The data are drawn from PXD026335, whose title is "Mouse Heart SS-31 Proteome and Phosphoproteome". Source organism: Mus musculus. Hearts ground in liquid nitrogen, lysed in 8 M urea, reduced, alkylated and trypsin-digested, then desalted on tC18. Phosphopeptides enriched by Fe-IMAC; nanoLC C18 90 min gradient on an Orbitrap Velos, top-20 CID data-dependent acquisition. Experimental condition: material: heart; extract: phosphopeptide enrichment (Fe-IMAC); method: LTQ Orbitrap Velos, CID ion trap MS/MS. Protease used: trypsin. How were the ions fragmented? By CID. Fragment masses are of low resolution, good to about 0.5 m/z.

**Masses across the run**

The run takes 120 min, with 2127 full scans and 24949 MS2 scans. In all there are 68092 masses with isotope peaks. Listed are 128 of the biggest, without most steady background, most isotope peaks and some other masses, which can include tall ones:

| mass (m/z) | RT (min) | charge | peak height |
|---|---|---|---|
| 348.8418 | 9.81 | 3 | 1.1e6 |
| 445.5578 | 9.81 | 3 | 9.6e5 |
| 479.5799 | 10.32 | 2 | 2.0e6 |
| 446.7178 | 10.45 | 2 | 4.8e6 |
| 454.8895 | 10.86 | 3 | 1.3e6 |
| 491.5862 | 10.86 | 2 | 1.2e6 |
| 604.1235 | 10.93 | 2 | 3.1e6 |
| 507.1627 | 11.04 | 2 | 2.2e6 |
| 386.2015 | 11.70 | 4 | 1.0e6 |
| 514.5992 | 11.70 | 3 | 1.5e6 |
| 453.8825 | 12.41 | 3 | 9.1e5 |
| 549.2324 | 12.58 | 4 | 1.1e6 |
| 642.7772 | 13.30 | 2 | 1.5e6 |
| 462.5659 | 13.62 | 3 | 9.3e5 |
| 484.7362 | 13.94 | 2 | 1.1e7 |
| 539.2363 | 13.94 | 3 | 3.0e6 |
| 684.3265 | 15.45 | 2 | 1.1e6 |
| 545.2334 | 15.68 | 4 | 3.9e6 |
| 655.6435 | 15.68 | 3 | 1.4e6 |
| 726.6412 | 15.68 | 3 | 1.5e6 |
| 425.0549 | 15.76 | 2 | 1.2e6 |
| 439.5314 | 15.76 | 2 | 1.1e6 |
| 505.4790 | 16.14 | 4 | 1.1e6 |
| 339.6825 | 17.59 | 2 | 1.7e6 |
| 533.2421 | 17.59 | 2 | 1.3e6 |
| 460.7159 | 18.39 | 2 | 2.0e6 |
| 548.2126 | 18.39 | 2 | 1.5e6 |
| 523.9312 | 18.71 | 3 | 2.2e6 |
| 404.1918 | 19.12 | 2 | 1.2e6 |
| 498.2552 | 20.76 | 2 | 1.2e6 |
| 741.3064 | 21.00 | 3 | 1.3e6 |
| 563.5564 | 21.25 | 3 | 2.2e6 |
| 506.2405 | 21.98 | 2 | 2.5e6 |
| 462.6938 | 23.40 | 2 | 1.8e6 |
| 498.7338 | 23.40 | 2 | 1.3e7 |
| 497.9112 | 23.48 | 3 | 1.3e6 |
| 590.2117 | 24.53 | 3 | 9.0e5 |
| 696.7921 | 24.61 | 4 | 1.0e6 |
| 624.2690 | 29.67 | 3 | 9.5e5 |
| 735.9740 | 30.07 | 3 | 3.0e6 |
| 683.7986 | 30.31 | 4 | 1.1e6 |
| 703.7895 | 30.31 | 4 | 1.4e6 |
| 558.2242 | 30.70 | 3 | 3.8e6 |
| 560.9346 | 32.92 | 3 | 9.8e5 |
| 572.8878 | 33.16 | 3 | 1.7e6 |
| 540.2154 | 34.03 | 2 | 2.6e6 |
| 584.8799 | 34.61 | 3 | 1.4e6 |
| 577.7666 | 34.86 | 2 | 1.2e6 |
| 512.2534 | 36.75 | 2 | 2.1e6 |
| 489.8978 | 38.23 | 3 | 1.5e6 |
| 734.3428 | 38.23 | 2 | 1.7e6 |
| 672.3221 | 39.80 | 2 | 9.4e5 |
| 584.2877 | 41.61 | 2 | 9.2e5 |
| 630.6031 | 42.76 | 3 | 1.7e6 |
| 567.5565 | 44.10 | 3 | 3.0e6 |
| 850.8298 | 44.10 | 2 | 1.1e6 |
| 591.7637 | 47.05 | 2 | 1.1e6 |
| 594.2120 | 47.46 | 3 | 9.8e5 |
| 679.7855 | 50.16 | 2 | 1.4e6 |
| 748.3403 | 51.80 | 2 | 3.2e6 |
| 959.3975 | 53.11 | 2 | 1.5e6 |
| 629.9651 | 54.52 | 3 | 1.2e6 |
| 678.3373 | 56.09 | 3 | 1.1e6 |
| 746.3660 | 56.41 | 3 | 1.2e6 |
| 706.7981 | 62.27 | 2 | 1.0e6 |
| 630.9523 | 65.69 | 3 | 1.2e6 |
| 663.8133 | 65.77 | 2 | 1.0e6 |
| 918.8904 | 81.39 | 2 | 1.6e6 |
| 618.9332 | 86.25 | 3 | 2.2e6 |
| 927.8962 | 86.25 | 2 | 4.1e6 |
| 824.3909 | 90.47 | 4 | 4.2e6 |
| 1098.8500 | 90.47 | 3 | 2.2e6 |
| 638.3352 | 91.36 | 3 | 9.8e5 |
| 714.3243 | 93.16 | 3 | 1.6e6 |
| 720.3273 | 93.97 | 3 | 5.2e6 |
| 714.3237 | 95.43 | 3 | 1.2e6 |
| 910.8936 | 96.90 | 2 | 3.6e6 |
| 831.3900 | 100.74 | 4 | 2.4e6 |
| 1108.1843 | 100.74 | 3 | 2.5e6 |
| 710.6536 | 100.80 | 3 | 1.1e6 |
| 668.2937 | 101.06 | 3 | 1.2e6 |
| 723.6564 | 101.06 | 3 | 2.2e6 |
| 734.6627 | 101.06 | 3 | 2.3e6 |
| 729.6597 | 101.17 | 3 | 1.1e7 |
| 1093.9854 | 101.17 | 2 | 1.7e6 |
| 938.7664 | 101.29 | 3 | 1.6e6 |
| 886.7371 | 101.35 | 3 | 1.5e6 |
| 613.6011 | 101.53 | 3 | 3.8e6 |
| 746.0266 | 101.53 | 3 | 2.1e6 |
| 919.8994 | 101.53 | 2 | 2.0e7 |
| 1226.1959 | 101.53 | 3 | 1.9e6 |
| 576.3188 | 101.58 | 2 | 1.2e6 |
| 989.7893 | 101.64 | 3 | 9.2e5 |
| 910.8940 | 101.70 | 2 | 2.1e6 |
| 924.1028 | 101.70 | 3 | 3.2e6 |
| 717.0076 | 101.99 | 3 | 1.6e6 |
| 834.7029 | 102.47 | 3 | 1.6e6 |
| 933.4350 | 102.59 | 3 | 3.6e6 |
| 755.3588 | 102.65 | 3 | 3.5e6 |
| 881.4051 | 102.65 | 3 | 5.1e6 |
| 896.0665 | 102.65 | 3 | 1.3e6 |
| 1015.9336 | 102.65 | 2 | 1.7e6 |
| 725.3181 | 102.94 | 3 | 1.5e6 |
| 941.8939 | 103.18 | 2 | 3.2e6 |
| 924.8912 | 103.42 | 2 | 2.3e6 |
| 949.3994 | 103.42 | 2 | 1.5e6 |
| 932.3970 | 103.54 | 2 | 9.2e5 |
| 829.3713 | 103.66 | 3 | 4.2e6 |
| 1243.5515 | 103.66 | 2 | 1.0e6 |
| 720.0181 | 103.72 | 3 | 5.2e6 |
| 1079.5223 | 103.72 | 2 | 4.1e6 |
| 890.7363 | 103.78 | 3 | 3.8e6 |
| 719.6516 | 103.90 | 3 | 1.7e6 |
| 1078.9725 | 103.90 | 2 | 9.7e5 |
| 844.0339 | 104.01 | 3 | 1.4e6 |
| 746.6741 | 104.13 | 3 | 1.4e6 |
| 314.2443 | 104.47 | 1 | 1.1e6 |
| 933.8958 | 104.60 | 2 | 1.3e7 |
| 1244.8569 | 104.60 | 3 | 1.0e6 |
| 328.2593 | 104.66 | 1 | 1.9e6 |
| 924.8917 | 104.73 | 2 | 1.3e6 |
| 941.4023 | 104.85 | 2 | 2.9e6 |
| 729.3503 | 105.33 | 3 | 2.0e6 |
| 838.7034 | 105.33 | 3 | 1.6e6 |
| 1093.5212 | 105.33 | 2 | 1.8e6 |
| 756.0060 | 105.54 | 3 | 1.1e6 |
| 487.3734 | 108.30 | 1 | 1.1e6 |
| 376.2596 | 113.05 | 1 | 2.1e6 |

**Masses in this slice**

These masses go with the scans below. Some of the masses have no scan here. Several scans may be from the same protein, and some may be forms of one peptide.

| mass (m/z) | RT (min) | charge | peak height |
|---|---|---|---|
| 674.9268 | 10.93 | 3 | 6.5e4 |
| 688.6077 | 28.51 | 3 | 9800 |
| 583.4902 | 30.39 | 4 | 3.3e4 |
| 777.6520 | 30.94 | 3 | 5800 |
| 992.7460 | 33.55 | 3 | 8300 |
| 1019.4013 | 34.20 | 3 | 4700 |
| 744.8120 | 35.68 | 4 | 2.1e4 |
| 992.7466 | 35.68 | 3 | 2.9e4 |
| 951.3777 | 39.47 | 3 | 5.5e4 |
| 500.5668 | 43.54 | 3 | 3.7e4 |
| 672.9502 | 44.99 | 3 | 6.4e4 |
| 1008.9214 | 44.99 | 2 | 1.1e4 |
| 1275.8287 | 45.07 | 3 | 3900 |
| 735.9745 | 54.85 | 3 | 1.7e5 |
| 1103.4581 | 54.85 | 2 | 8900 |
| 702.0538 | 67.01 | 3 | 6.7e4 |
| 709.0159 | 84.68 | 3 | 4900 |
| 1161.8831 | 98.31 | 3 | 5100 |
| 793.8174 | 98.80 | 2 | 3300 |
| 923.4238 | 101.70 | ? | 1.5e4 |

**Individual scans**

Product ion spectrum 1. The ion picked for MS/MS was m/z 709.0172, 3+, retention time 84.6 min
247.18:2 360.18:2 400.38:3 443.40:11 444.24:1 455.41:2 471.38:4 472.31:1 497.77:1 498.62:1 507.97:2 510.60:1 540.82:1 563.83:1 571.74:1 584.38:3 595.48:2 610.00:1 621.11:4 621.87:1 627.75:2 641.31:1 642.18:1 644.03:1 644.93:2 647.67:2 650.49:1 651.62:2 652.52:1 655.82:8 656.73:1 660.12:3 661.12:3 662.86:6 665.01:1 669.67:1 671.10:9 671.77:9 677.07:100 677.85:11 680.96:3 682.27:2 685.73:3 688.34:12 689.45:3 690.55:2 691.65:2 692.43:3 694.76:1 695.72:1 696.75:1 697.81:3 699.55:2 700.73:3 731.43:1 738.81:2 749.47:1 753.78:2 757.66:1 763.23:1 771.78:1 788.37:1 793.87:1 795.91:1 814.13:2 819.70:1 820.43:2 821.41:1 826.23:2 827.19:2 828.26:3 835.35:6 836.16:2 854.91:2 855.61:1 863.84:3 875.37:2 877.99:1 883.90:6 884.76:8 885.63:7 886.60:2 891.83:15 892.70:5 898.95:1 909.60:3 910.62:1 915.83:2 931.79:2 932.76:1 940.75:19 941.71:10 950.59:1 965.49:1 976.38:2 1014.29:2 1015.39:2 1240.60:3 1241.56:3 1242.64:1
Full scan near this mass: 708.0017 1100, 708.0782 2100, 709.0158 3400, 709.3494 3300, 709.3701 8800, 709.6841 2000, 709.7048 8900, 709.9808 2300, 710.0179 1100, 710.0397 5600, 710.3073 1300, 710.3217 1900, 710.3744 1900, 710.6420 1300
Assignment: KTSLDVSNS[+79.9663]VEPGFLAPGAR 60%; or KTSLDVS[+79.9663]NSVEPGFLAPGAR 30%
What each peak is under the best match:
  400.38 y4
  471.38 y5
  584.38 y6
  443.40 y9²⁺
  1240.60 b11
  940.75 b18²⁺
  692.43 y14-H3PO4²⁺
  891.83 b18-H3PO4²⁺
  472.31 y5 iso1
  1241.56 b11 iso1

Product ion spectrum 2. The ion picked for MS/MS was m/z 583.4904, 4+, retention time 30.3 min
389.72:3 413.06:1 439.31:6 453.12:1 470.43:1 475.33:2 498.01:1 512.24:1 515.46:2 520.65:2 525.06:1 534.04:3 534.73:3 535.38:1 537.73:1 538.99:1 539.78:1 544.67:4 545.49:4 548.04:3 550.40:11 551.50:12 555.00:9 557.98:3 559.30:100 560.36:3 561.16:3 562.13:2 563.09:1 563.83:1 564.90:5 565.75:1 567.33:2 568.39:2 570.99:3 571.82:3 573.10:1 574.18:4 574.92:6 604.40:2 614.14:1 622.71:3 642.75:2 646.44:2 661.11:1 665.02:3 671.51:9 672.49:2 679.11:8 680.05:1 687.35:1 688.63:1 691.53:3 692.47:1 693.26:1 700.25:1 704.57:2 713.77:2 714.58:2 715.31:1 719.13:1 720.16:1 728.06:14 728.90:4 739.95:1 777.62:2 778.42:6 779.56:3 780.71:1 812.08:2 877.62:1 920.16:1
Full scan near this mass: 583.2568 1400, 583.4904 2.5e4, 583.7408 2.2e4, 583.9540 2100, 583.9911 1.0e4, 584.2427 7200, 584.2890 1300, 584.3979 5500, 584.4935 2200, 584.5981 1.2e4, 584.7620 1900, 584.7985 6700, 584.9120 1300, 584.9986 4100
Assignment: [-17.0265]-QRSHS[+79.9663]HEDEDGIVSSEYHR 55%; or [-17.0265]-QRS[+79.9663]HSHEDEDGIVSSEYHR 45%
What each peak is under the best match:
  604.40 y4
  646.44 y11²⁺
  642.75 b10²⁺
  671.51 b11²⁺
  728.06 b12²⁺
  561.16 b5-H3PO4
  679.11 b12-H3PO4²⁺
  559.30 precursor-H3PO4⁴⁺

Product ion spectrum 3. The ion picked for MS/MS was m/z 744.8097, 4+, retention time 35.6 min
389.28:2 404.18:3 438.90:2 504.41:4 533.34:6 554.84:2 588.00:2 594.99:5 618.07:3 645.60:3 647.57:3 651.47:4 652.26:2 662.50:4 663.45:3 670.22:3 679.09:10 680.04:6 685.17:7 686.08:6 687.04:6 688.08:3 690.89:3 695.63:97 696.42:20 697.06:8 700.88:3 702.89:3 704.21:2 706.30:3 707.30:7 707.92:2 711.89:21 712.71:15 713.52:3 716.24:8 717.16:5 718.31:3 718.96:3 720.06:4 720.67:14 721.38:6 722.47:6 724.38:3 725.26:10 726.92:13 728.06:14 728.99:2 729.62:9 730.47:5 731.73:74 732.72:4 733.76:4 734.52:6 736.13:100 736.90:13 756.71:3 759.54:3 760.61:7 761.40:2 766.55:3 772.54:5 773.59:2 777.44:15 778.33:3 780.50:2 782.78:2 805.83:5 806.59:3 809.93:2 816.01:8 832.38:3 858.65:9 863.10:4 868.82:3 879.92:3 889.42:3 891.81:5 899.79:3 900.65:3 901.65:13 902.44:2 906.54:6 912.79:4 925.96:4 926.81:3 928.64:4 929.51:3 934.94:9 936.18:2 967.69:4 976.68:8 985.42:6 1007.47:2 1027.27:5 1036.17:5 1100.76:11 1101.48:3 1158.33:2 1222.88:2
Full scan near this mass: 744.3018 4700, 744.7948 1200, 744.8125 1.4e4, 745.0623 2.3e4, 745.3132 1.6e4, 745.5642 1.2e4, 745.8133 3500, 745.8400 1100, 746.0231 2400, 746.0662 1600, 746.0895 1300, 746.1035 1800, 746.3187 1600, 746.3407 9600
Assignment: KREDEEEEEGS[+79.9663]IVNGSTTEDEEQTR 85%; or KREDEEEEEGSIVNGS[+79.9663]TTEDEEQTR 10%
What each peak is under the best match:
  404.18 y3
  533.34 y4
  777.44 y6
  1007.47 y8
  1100.76 b19²⁺
  858.65 b22³⁺
  707.30 b12-H3PO4²⁺
  976.68 b17-H2O²⁺
  934.94 b16²⁺ or b24³⁺
  720.67 precursor-H3PO4⁴⁺
  778.33 y6 iso1

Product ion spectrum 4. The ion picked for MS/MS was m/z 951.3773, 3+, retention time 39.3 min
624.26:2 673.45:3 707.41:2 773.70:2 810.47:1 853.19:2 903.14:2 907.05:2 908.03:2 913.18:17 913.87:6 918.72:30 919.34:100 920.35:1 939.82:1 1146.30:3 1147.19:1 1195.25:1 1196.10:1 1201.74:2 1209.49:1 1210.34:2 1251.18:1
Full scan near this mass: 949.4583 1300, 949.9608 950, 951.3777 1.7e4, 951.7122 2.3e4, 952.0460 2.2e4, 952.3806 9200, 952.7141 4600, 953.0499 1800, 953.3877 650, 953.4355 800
Assignment: [-17.0265]-QSHQNEEEEDEAVS[+79.9663]TEHWHQSPR 55%; or [-17.0265]-QSHQNEEEEDEAVST[+79.9663]EHWHQSPR 20%; or [-17.0265]-QSHQNEEEEDEAVSTEHWHQS[+79.9663]PR 15%
What each peak is under the best match:
  773.70 y13-H3PO4²⁺
  1146.30 y19-H3PO4²⁺
  1210.34 y20-H3PO4²⁺
  918.72 precursor-H3PO4³⁺

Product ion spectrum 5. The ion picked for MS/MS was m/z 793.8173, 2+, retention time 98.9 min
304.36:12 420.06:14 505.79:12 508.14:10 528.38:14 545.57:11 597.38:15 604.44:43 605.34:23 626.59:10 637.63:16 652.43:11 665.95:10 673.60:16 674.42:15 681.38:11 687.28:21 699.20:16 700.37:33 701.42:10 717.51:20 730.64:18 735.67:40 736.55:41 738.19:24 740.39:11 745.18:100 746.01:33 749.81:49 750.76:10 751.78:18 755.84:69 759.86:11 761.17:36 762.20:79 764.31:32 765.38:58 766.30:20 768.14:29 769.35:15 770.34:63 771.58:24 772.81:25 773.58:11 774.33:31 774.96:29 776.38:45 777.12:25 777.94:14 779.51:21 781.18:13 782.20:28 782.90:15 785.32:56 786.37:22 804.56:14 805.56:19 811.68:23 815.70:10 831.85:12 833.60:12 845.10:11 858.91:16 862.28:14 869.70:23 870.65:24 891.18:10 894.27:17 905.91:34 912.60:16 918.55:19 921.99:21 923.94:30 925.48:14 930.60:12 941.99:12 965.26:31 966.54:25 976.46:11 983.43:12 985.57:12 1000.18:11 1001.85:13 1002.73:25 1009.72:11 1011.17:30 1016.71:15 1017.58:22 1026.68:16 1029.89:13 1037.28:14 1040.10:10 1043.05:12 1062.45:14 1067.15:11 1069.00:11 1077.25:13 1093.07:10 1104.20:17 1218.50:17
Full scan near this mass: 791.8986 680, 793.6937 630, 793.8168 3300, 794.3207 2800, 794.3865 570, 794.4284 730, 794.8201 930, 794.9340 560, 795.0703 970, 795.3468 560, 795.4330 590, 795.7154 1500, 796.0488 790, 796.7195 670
Assignment: unassigned

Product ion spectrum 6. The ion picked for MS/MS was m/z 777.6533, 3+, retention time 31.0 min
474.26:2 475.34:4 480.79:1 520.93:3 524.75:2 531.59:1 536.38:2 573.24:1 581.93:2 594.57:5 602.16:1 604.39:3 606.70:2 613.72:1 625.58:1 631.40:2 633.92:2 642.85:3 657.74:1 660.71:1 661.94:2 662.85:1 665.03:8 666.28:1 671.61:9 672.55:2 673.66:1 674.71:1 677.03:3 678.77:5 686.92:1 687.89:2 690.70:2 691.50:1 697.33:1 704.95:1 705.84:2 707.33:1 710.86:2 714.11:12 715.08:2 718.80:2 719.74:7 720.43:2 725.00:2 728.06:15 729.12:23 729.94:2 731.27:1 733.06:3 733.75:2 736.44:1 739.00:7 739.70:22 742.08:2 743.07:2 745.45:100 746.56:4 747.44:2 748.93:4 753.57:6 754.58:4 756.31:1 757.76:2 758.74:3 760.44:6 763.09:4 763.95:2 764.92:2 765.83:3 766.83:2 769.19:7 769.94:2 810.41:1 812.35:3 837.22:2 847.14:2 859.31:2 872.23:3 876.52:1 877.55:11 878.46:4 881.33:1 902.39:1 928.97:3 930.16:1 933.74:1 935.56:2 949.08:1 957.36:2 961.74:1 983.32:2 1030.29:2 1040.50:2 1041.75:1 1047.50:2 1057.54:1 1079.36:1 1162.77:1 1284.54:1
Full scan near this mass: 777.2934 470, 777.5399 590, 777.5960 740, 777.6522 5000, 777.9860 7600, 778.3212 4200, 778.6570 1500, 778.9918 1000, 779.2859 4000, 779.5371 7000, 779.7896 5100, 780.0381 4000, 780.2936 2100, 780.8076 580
Assignment: [-17.0265]-QRS[+79.9663]HSHEDEDGIVSSEYHR 55%; or [-17.0265]-QRSHS[+79.9663]HEDEDGIVSSEYHR 45%
What each peak is under the best match:
  475.34 y3
  604.39 y4
  877.55 y7
  1047.50 y9
  642.85 b10²⁺
  671.61 b11²⁺
  728.06 b12²⁺
  928.97 b16²⁺
  536.38 b9-H3PO4²⁺
  678.77 b12-H3PO4²⁺
  714.11 b18-NH3³⁺ or b18-H2O³⁺
  745.45 precursor-H3PO4³⁺
  878.46 y7 iso1

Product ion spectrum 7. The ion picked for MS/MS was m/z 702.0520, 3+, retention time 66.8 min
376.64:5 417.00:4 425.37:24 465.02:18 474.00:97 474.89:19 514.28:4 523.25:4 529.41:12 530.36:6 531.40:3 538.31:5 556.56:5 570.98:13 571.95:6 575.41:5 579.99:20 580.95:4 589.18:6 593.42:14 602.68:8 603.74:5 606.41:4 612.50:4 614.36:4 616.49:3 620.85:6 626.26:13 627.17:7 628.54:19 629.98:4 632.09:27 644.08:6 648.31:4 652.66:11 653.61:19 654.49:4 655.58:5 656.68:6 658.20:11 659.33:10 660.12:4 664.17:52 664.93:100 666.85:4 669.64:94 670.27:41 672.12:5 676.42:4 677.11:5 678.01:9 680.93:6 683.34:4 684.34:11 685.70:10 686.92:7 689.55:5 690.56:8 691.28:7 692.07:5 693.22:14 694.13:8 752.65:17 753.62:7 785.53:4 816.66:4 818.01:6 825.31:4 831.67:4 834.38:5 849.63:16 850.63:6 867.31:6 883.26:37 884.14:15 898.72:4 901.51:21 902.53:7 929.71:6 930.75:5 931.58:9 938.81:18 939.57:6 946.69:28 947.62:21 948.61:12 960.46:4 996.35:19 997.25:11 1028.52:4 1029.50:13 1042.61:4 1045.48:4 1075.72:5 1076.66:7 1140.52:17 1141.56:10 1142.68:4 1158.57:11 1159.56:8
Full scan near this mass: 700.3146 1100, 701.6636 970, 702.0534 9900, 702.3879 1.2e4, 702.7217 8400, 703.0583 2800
Assignment: IPEPSS[+79.9663]PIKEPPPVLAKPK 60%; or IPEPS[+79.9663]SPIKEPPPVLAKPK 40%
What each peak is under the best match:
  655.58 y6
  752.65 y7
  849.63 y8
  946.69 y9
  474.00 y9²⁺
  1075.72 y10
  883.26 y16²⁺
  996.35 y18²⁺
  691.28 b6
  901.51 b8
  1029.50 b9
  1158.57 b10
  579.99 b10²⁺
  628.54 b11²⁺
  529.41 y10-H2O²⁺
  785.53 y15-H3PO4²⁺
  570.98 b10-H2O²⁺
  676.42 b13-H3PO4²⁺
  818.01 b16-H3PO4²⁺
  425.37 y4-H2O or y8²⁺
  593.42 b6-H3PO4 or y11-H2O²⁺
  632.09 y17³⁺ or y18-H3PO4³⁺
  669.64 precursor-H3PO4³⁺
  753.62 y7 iso1
  850.63 y8 iso1
  902.53 b8 iso1
  1159.56 b10 iso1

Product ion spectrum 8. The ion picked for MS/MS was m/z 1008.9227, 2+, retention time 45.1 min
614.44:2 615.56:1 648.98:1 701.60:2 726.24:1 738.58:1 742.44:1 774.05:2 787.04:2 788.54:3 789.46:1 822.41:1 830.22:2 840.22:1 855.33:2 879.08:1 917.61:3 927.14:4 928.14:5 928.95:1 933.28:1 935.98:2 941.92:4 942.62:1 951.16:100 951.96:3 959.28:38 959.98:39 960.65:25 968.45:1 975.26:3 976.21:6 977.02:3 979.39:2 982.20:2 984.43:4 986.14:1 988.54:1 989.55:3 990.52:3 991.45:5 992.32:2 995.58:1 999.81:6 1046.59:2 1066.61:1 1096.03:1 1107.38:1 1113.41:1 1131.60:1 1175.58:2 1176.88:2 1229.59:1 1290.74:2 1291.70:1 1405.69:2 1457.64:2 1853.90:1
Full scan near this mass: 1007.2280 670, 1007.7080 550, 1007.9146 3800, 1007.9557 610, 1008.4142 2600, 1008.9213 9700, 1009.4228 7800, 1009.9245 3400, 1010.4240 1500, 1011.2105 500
Assignment: EMLAS[+79.9663]DDEEESSPKIEK 99%
What each peak is:
  614.44 y5
  788.54 y7
  917.61 y8
  1290.74 y11
  1131.60 b10-H3PO4
  959.98 precursor-H3PO4²⁺
  789.46 y7 iso1
  1291.70 y11 iso1

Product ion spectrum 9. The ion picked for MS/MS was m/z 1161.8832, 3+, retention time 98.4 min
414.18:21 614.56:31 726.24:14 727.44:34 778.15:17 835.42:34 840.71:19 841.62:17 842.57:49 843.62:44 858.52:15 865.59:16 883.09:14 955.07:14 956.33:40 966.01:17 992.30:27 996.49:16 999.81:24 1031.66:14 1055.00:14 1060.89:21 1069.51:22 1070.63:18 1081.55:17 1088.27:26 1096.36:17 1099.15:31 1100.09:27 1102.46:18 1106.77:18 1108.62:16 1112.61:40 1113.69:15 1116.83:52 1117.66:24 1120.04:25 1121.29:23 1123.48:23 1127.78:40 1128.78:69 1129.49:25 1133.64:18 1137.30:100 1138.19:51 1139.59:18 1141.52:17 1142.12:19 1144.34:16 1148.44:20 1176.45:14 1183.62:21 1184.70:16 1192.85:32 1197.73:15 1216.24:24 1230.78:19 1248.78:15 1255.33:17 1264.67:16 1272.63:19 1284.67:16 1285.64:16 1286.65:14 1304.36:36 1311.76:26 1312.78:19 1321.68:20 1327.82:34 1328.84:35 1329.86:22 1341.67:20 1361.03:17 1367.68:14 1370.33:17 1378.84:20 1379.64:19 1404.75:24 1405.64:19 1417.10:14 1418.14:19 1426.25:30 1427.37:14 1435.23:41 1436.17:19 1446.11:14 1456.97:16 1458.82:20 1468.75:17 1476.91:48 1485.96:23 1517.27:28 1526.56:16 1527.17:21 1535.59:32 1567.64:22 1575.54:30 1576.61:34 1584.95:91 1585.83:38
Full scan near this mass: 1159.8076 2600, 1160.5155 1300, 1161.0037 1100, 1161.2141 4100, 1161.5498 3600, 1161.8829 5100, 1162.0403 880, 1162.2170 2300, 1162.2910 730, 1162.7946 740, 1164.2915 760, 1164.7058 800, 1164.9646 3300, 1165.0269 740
Assignment: RAEQIEDINNTGTES[+79.9663]ASEEGDDSLLITVVPAK picked at isotope +2 40%; or RAEQIEDINNTGTESAS[+79.9663]EEGDDSLLITVVPAK picked at isotope +2 30%; or RAEQIEDINNTGT[+79.9663]ESASEEGDDSLLITVVPAK picked at isotope +2 15%
What each peak is under the best match:
  414.18 y4
  614.56 y6
  840.71 y8
  1327.82 y13
  1456.97 y14
  956.33 y18²⁺
  842.57 b7
  1069.51 b9
  1183.62 b10
  1284.67 b11
  1341.67 b12
  1106.77 b20²⁺
  1321.68 b24²⁺
  1216.24 b23-H3PO4²⁺
  1272.63 b24-H3PO4²⁺
  1535.59 b29-H3PO4²⁺
  727.44 y7 or b6
  1128.78 precursor-H3PO4³⁺
  1070.63 b9 iso1
  1184.70 b10 iso1

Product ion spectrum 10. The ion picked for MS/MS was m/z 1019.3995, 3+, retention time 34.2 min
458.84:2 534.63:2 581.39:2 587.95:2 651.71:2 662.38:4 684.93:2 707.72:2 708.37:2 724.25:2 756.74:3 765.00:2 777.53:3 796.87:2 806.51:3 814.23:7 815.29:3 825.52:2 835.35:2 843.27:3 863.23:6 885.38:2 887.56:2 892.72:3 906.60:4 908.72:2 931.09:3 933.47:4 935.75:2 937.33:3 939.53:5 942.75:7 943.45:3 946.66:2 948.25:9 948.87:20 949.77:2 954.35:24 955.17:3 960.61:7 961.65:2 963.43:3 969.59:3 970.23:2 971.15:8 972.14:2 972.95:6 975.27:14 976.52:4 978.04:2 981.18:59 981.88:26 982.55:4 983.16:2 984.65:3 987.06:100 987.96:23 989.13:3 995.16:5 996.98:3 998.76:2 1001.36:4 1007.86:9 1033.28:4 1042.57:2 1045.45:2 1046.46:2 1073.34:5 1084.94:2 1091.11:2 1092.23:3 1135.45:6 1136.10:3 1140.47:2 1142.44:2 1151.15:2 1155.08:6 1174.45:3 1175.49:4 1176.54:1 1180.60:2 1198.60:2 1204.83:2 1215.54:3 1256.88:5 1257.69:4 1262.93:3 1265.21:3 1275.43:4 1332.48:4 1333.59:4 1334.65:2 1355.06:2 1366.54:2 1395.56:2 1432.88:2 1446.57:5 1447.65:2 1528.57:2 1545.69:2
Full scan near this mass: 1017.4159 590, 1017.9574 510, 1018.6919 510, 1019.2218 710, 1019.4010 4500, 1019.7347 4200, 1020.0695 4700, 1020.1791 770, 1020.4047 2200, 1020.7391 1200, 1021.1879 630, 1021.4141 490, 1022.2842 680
Assignment: KREDEEEEEGS[+79.9663]IVNGS[+79.9663]TTEDEEQTR 65%; or KREDEEEEEGS[+79.9663]IVNGST[+79.9663]TEDEEQTR 25%
What each peak is under the best match:
  662.38 y5
  1275.43 y10
  1332.48 y11
  1446.57 y12
  1135.45 y19²⁺
  1174.45 b9
  975.27 b16²⁺
  1151.15 y20-H3PO4²⁺
  1215.54 y21-H3PO4²⁺
  976.52 b17-H3PO4²⁺
  987.06 precursor-H3PO4³⁺
  1333.59 y11 iso1

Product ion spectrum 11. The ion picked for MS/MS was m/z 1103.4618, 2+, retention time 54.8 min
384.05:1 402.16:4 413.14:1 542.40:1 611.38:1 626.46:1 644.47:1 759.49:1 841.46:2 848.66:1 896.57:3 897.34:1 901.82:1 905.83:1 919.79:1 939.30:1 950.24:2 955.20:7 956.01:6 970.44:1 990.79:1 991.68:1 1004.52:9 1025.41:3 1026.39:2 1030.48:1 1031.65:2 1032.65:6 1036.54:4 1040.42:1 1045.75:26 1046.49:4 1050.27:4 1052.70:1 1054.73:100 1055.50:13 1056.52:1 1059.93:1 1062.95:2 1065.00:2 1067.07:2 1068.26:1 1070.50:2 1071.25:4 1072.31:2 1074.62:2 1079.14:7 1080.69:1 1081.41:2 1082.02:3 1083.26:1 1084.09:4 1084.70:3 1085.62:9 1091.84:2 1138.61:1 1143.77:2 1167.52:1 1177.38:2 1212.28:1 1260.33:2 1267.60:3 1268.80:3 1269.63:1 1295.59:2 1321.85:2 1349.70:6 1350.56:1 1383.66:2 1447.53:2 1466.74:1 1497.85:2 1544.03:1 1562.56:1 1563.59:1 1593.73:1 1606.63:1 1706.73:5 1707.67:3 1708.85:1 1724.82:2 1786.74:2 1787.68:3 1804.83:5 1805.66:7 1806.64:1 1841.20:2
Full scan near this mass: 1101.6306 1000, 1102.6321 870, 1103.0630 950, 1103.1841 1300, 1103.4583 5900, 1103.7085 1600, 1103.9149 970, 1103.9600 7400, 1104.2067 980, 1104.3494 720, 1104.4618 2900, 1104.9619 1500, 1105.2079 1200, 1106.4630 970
Assignment: TPVDES[+79.9663]DDEIEHDEIPTGK 99%
What each peak is:
  402.16 y4
  896.57 y8
  1025.41 y9
  1267.60 y11
  1004.52 y17²⁺
  1804.83 b15
  611.38 b6-H3PO4
  841.46 b8-H3PO4
  970.44 b9-H3PO4
  1050.27 b9-H2O
  1349.70 b12-H3PO4
  1706.73 b15-H3PO4
  1787.68 b15-NH3
  1054.73 precursor-H3PO4²⁺
  1026.39 y9 iso1
  1268.80 y11 iso1
  1350.56 b12-H3PO4 iso1
  1707.67 b15-H3PO4 iso1
  1805.66 b15 iso1

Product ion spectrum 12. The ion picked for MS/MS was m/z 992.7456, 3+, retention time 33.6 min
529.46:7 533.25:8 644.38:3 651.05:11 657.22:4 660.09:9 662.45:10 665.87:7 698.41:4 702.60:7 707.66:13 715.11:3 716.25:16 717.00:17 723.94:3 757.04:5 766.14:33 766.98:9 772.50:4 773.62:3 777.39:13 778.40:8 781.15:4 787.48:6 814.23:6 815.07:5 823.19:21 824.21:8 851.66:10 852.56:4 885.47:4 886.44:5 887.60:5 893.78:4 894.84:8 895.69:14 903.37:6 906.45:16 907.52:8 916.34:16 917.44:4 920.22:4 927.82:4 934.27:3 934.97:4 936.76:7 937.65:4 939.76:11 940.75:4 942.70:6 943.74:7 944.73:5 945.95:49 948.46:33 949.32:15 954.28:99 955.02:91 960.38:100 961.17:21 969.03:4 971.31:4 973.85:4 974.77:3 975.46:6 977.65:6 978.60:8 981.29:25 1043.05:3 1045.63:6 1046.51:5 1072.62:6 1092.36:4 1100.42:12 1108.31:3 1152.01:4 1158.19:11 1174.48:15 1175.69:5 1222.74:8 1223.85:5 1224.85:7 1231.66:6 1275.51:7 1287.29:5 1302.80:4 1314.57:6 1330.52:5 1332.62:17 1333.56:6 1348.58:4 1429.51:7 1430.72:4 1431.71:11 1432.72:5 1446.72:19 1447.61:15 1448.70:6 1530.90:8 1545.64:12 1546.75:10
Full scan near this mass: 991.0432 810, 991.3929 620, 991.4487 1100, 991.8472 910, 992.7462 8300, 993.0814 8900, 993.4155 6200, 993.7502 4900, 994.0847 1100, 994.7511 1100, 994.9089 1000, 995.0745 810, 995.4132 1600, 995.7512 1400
Same neutral mass as scan 3, in a different charge state, but 2 min earlier. A modification may sit on another residue here, which would move the fragments between the two sites. Shared peaks include scan 3's b19²⁺, y4 and y6.
Assignment: KREDEEEEEGSIVNGS[+79.9663]TTEDEEQTR 65%; or KREDEEEEEGSIVNGST[+79.9663]TEDEEQTR 20%; or KREDEEEEEGSIVNGSTT[+79.9663]EDEEQTR 15%
What each peak is under the best match:
  533.25 y4
  662.45 y5
  777.39 y6
  906.45 y7
  1275.51 y10
  1332.62 y11
  1446.72 y12
  723.94 y12²⁺
  1545.64 y13
  529.46 b4
  787.48 b6
  916.34 b7
  1045.63 b8
  1174.48 b9
  1231.66 b10
  660.09 b11²⁺
  1431.71 b12
  716.25 b12²⁺
  766.14 b13²⁺
  823.19 b14²⁺
  851.66 b15²⁺
  1100.42 b19²⁺
  1158.19 b20²⁺
  1222.74 b21²⁺
  644.38 y5-H2O
  1314.57 y11-H2O
  1348.58 y12-H3PO4
  960.38 precursor-H3PO4³⁺
  778.40 y6 iso1
  907.52 y7 iso1
  1333.56 y11 iso1
  1432.72 b12 iso1
  1447.61 y12 iso1
  1546.75 y13 iso1

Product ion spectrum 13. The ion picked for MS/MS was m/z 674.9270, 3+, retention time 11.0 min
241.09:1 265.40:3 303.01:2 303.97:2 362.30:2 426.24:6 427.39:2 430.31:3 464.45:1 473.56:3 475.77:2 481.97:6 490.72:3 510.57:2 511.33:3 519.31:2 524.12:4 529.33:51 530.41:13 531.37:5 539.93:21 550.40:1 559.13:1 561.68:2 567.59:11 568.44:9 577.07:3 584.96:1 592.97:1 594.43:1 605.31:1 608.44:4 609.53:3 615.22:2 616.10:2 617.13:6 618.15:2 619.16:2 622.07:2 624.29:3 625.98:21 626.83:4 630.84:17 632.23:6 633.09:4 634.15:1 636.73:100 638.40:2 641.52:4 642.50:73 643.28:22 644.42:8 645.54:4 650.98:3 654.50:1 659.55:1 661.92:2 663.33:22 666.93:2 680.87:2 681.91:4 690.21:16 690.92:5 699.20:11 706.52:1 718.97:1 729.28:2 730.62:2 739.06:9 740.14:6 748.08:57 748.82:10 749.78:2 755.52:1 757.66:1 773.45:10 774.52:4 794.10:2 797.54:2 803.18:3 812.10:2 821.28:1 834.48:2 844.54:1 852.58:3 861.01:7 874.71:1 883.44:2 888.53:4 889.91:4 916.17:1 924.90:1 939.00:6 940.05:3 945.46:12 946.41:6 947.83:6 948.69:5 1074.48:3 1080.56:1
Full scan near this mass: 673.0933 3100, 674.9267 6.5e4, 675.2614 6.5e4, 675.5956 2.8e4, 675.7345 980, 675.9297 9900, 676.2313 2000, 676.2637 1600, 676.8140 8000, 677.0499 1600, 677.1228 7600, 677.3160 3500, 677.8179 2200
Assignment: KEGDHSS[+79.9663]QEGDEDPEQR 55%; or KEGDHS[+79.9663]SQEGDEDPEQR 40%
What each peak is under the best match:
  529.33 y4
  644.42 y5
  773.45 y6
  888.53 y7
  945.46 y8
  1074.48 y9
  883.44 y15²⁺
  430.31 b4
  539.93 b9²⁺
  625.98 b11²⁺
  690.21 b12²⁺
  748.08 b13²⁺
  861.01 b15²⁺
  511.33 y4-H2O
  636.73 y11-H3PO4²⁺
  426.24 b8-H3PO4²⁺
  490.72 b9-H3PO4²⁺
  641.52 b12-H3PO4²⁺
  699.20 b13-H3PO4²⁺
  739.06 b13-H2O²⁺
  642.50 precursor-H3PO4³⁺
  530.41 y4 iso1
  645.54 y5 iso1
  774.52 y6 iso1
  946.41 y8 iso1

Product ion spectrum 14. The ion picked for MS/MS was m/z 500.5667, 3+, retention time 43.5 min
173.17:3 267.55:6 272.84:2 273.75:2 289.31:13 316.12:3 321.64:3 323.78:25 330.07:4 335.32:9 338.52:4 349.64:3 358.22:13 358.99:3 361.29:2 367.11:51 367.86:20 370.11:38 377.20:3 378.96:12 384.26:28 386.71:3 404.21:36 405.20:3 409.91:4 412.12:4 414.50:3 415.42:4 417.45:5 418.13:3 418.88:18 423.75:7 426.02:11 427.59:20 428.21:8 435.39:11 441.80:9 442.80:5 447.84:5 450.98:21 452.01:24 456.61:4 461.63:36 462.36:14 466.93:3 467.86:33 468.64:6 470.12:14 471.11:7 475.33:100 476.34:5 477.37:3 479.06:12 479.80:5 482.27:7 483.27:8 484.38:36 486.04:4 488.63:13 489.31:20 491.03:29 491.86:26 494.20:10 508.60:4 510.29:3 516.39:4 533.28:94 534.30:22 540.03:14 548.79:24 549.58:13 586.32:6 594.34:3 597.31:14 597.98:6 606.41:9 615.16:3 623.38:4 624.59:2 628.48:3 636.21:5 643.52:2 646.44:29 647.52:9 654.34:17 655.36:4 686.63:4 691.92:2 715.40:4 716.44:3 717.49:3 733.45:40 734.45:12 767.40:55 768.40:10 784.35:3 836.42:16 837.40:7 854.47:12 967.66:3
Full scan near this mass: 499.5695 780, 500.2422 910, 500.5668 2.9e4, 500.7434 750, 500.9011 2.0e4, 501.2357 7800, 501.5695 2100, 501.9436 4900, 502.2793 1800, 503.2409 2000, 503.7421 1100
Assignment: RSS[+79.9663]VSGISLEDNR 70%; or RS[+79.9663]SVSGISLEDNR 20%; or RSSVS[+79.9663]GISLEDNR 5%
What each peak is under the best match:
  289.31 y2
  404.21 y3
  533.28 y4
  646.44 y5
  323.78 y5²⁺
  733.45 y6
  367.11 y6²⁺
  423.75 y7²⁺
  510.29 b4
  597.31 b5
  654.34 b6
  767.40 b7
  384.26 b7²⁺
  854.47 b8
  967.66 b9
  484.38 b9²⁺
  548.79 b10²⁺
  606.41 b11²⁺
  623.38 y12-H3PO4²⁺
  335.32 b7-H3PO4²⁺
  836.42 b8-H2O
  378.96 b8-H3PO4²⁺
  418.88 b8-H2O²⁺
  435.39 b9-H3PO4²⁺
  475.33 b9-H2O²⁺
  540.03 b10-H2O²⁺
  467.86 precursor-H3PO4³⁺
  405.20 y3 iso1
  534.30 y4 iso1
  647.52 y5 iso1
  655.36 b6 iso1
  734.45 y6 iso1
  768.40 b7 iso1

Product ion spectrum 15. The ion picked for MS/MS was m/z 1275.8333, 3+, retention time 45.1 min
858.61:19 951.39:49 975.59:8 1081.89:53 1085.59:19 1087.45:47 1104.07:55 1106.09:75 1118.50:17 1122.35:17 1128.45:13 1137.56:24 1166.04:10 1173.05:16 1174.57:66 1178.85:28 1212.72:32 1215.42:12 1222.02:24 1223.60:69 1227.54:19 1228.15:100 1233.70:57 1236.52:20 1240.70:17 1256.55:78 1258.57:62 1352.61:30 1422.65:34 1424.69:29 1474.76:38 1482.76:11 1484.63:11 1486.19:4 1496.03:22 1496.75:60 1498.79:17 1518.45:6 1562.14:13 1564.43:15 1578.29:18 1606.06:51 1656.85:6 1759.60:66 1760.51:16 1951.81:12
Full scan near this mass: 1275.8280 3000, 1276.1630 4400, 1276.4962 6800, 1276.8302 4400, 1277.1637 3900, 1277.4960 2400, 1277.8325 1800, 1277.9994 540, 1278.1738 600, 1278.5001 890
Assignment: none found

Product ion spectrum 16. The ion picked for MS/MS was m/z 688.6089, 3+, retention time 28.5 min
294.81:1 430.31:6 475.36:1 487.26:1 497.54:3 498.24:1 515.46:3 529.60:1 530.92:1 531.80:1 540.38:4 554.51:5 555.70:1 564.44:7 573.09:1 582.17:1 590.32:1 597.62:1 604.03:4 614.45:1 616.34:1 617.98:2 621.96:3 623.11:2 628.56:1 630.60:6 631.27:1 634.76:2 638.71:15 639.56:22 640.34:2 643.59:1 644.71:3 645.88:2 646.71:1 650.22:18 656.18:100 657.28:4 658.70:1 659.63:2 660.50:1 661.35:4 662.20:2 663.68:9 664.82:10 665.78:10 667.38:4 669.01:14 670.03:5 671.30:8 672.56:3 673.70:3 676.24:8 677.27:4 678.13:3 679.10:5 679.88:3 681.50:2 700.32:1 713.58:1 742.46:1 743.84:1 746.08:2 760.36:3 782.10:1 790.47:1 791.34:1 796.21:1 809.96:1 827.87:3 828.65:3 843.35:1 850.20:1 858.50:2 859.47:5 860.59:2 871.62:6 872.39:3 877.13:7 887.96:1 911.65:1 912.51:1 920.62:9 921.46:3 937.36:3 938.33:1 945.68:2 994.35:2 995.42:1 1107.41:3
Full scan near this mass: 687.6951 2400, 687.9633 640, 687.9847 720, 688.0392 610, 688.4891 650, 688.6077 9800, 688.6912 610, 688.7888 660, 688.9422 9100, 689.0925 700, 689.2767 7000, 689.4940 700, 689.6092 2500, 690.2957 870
Assignment: SHSHEDEDGIVSS[+79.9663]EYHR 50%; or SHSHEDEDGIVS[+79.9663]SEYHR 45%
What each peak is under the best match:
  564.44 y9²⁺
  621.96 y10²⁺
  920.62 y15²⁺
  937.36 b8
  1107.41 b10
  760.36 y6-H3PO4
  859.47 y7-H3PO4
  515.46 y9-H3PO4²⁺
  676.24 b6-NH3
  638.71 b12-H2O²⁺ or b12-NH3²⁺
  656.18 precursor-H3PO4³⁺
  677.27 b6-NH3 iso1
  860.59 y7-H3PO4 iso1
  938.33 b8 iso1

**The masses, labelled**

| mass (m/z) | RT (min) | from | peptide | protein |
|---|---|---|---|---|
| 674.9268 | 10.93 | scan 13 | KEGDHSS[+79.9663]QEGDEDPEQR (site uncertain) | Hrc |
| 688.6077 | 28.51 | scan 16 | SHSHEDEDGIVSS[+79.9663]EYHR (site uncertain) | Hrc |
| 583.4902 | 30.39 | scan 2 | [-17.0265]-QRSHS[+79.9663]HEDEDGIVSSEYHR (site uncertain) | Hrc |
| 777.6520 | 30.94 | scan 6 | [-17.0265]-QRS[+79.9663]HSHEDEDGIVSSEYHR (site uncertain) | Hrc |
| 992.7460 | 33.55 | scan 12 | KREDEEEEEGSIVNGS[+79.9663]TTEDEEQTR (site uncertain) | Nexn |
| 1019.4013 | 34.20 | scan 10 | KREDEEEEEGS[+79.9663]IVNGS[+79.9663]TTEDEEQTR (site uncertain) | Nexn |
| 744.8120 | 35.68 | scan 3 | KREDEEEEEGS[+79.9663]IVNGSTTEDEEQTR (site uncertain) | Nexn |
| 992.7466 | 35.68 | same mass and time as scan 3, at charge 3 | KREDEEEEEGS[+79.9663]IVNGSTTEDEEQTR (site uncertain) | Nexn |
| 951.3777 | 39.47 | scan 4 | [-17.0265]-QSHQNEEEEDEAVS[+79.9663]TEHWHQSPR (site uncertain) | Hrc |
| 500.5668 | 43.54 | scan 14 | RSS[+79.9663]VSGISLEDNR (site uncertain) | Pdlim4 |
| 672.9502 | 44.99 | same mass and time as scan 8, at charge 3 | EMLAS[+79.9663]DDEEESSPKIEK | Nexn |
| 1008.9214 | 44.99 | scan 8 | EMLAS[+79.9663]DDEEESSPKIEK | Nexn |
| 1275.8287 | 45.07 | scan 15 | unknown | - |
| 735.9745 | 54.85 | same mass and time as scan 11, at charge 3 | TPVDES[+79.9663]DDEIEHDEIPTGK | Mypn |
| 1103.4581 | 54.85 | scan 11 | TPVDES[+79.9663]DDEIEHDEIPTGK | Mypn |
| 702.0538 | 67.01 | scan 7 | IPEPSS[+79.9663]PIKEPPPVLAKPK (site uncertain) | Mypn |
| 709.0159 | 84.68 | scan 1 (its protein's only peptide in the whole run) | KTSLDVSNS[+79.9663]VEPGFLAPGAR (site uncertain) | Nav1 (rests on one peptide) |
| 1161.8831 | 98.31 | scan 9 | RAEQIEDINNTGTES[+79.9663]ASEEGDDSLLITVVPAK picked at isotope +2 (only a guess) | Nexn, if the peptide is right |
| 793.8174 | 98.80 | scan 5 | unknown | - |
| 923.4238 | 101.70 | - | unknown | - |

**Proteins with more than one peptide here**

- Scans 2, 4, 6, 13 and 16: 4 peptides of Histidine rich calcium binding protein (Hrc, G5E8J6). These scans cover residues 137-155, 389-411 and 522-538 of its 738 residues.
- Scans 3, 8, 10 and 12: 2 peptides of Nexilin (Nexn, Q7TPW1). These scans cover residues 12-28 and 485-509 of its 607 residues. Scan 9 may belong here too.
- Scans 7 and 11: 2 peptides of Myopalladin (Mypn, Q5DTJ9). These scans cover residues 636-654 and 919-937 of its 1315 residues.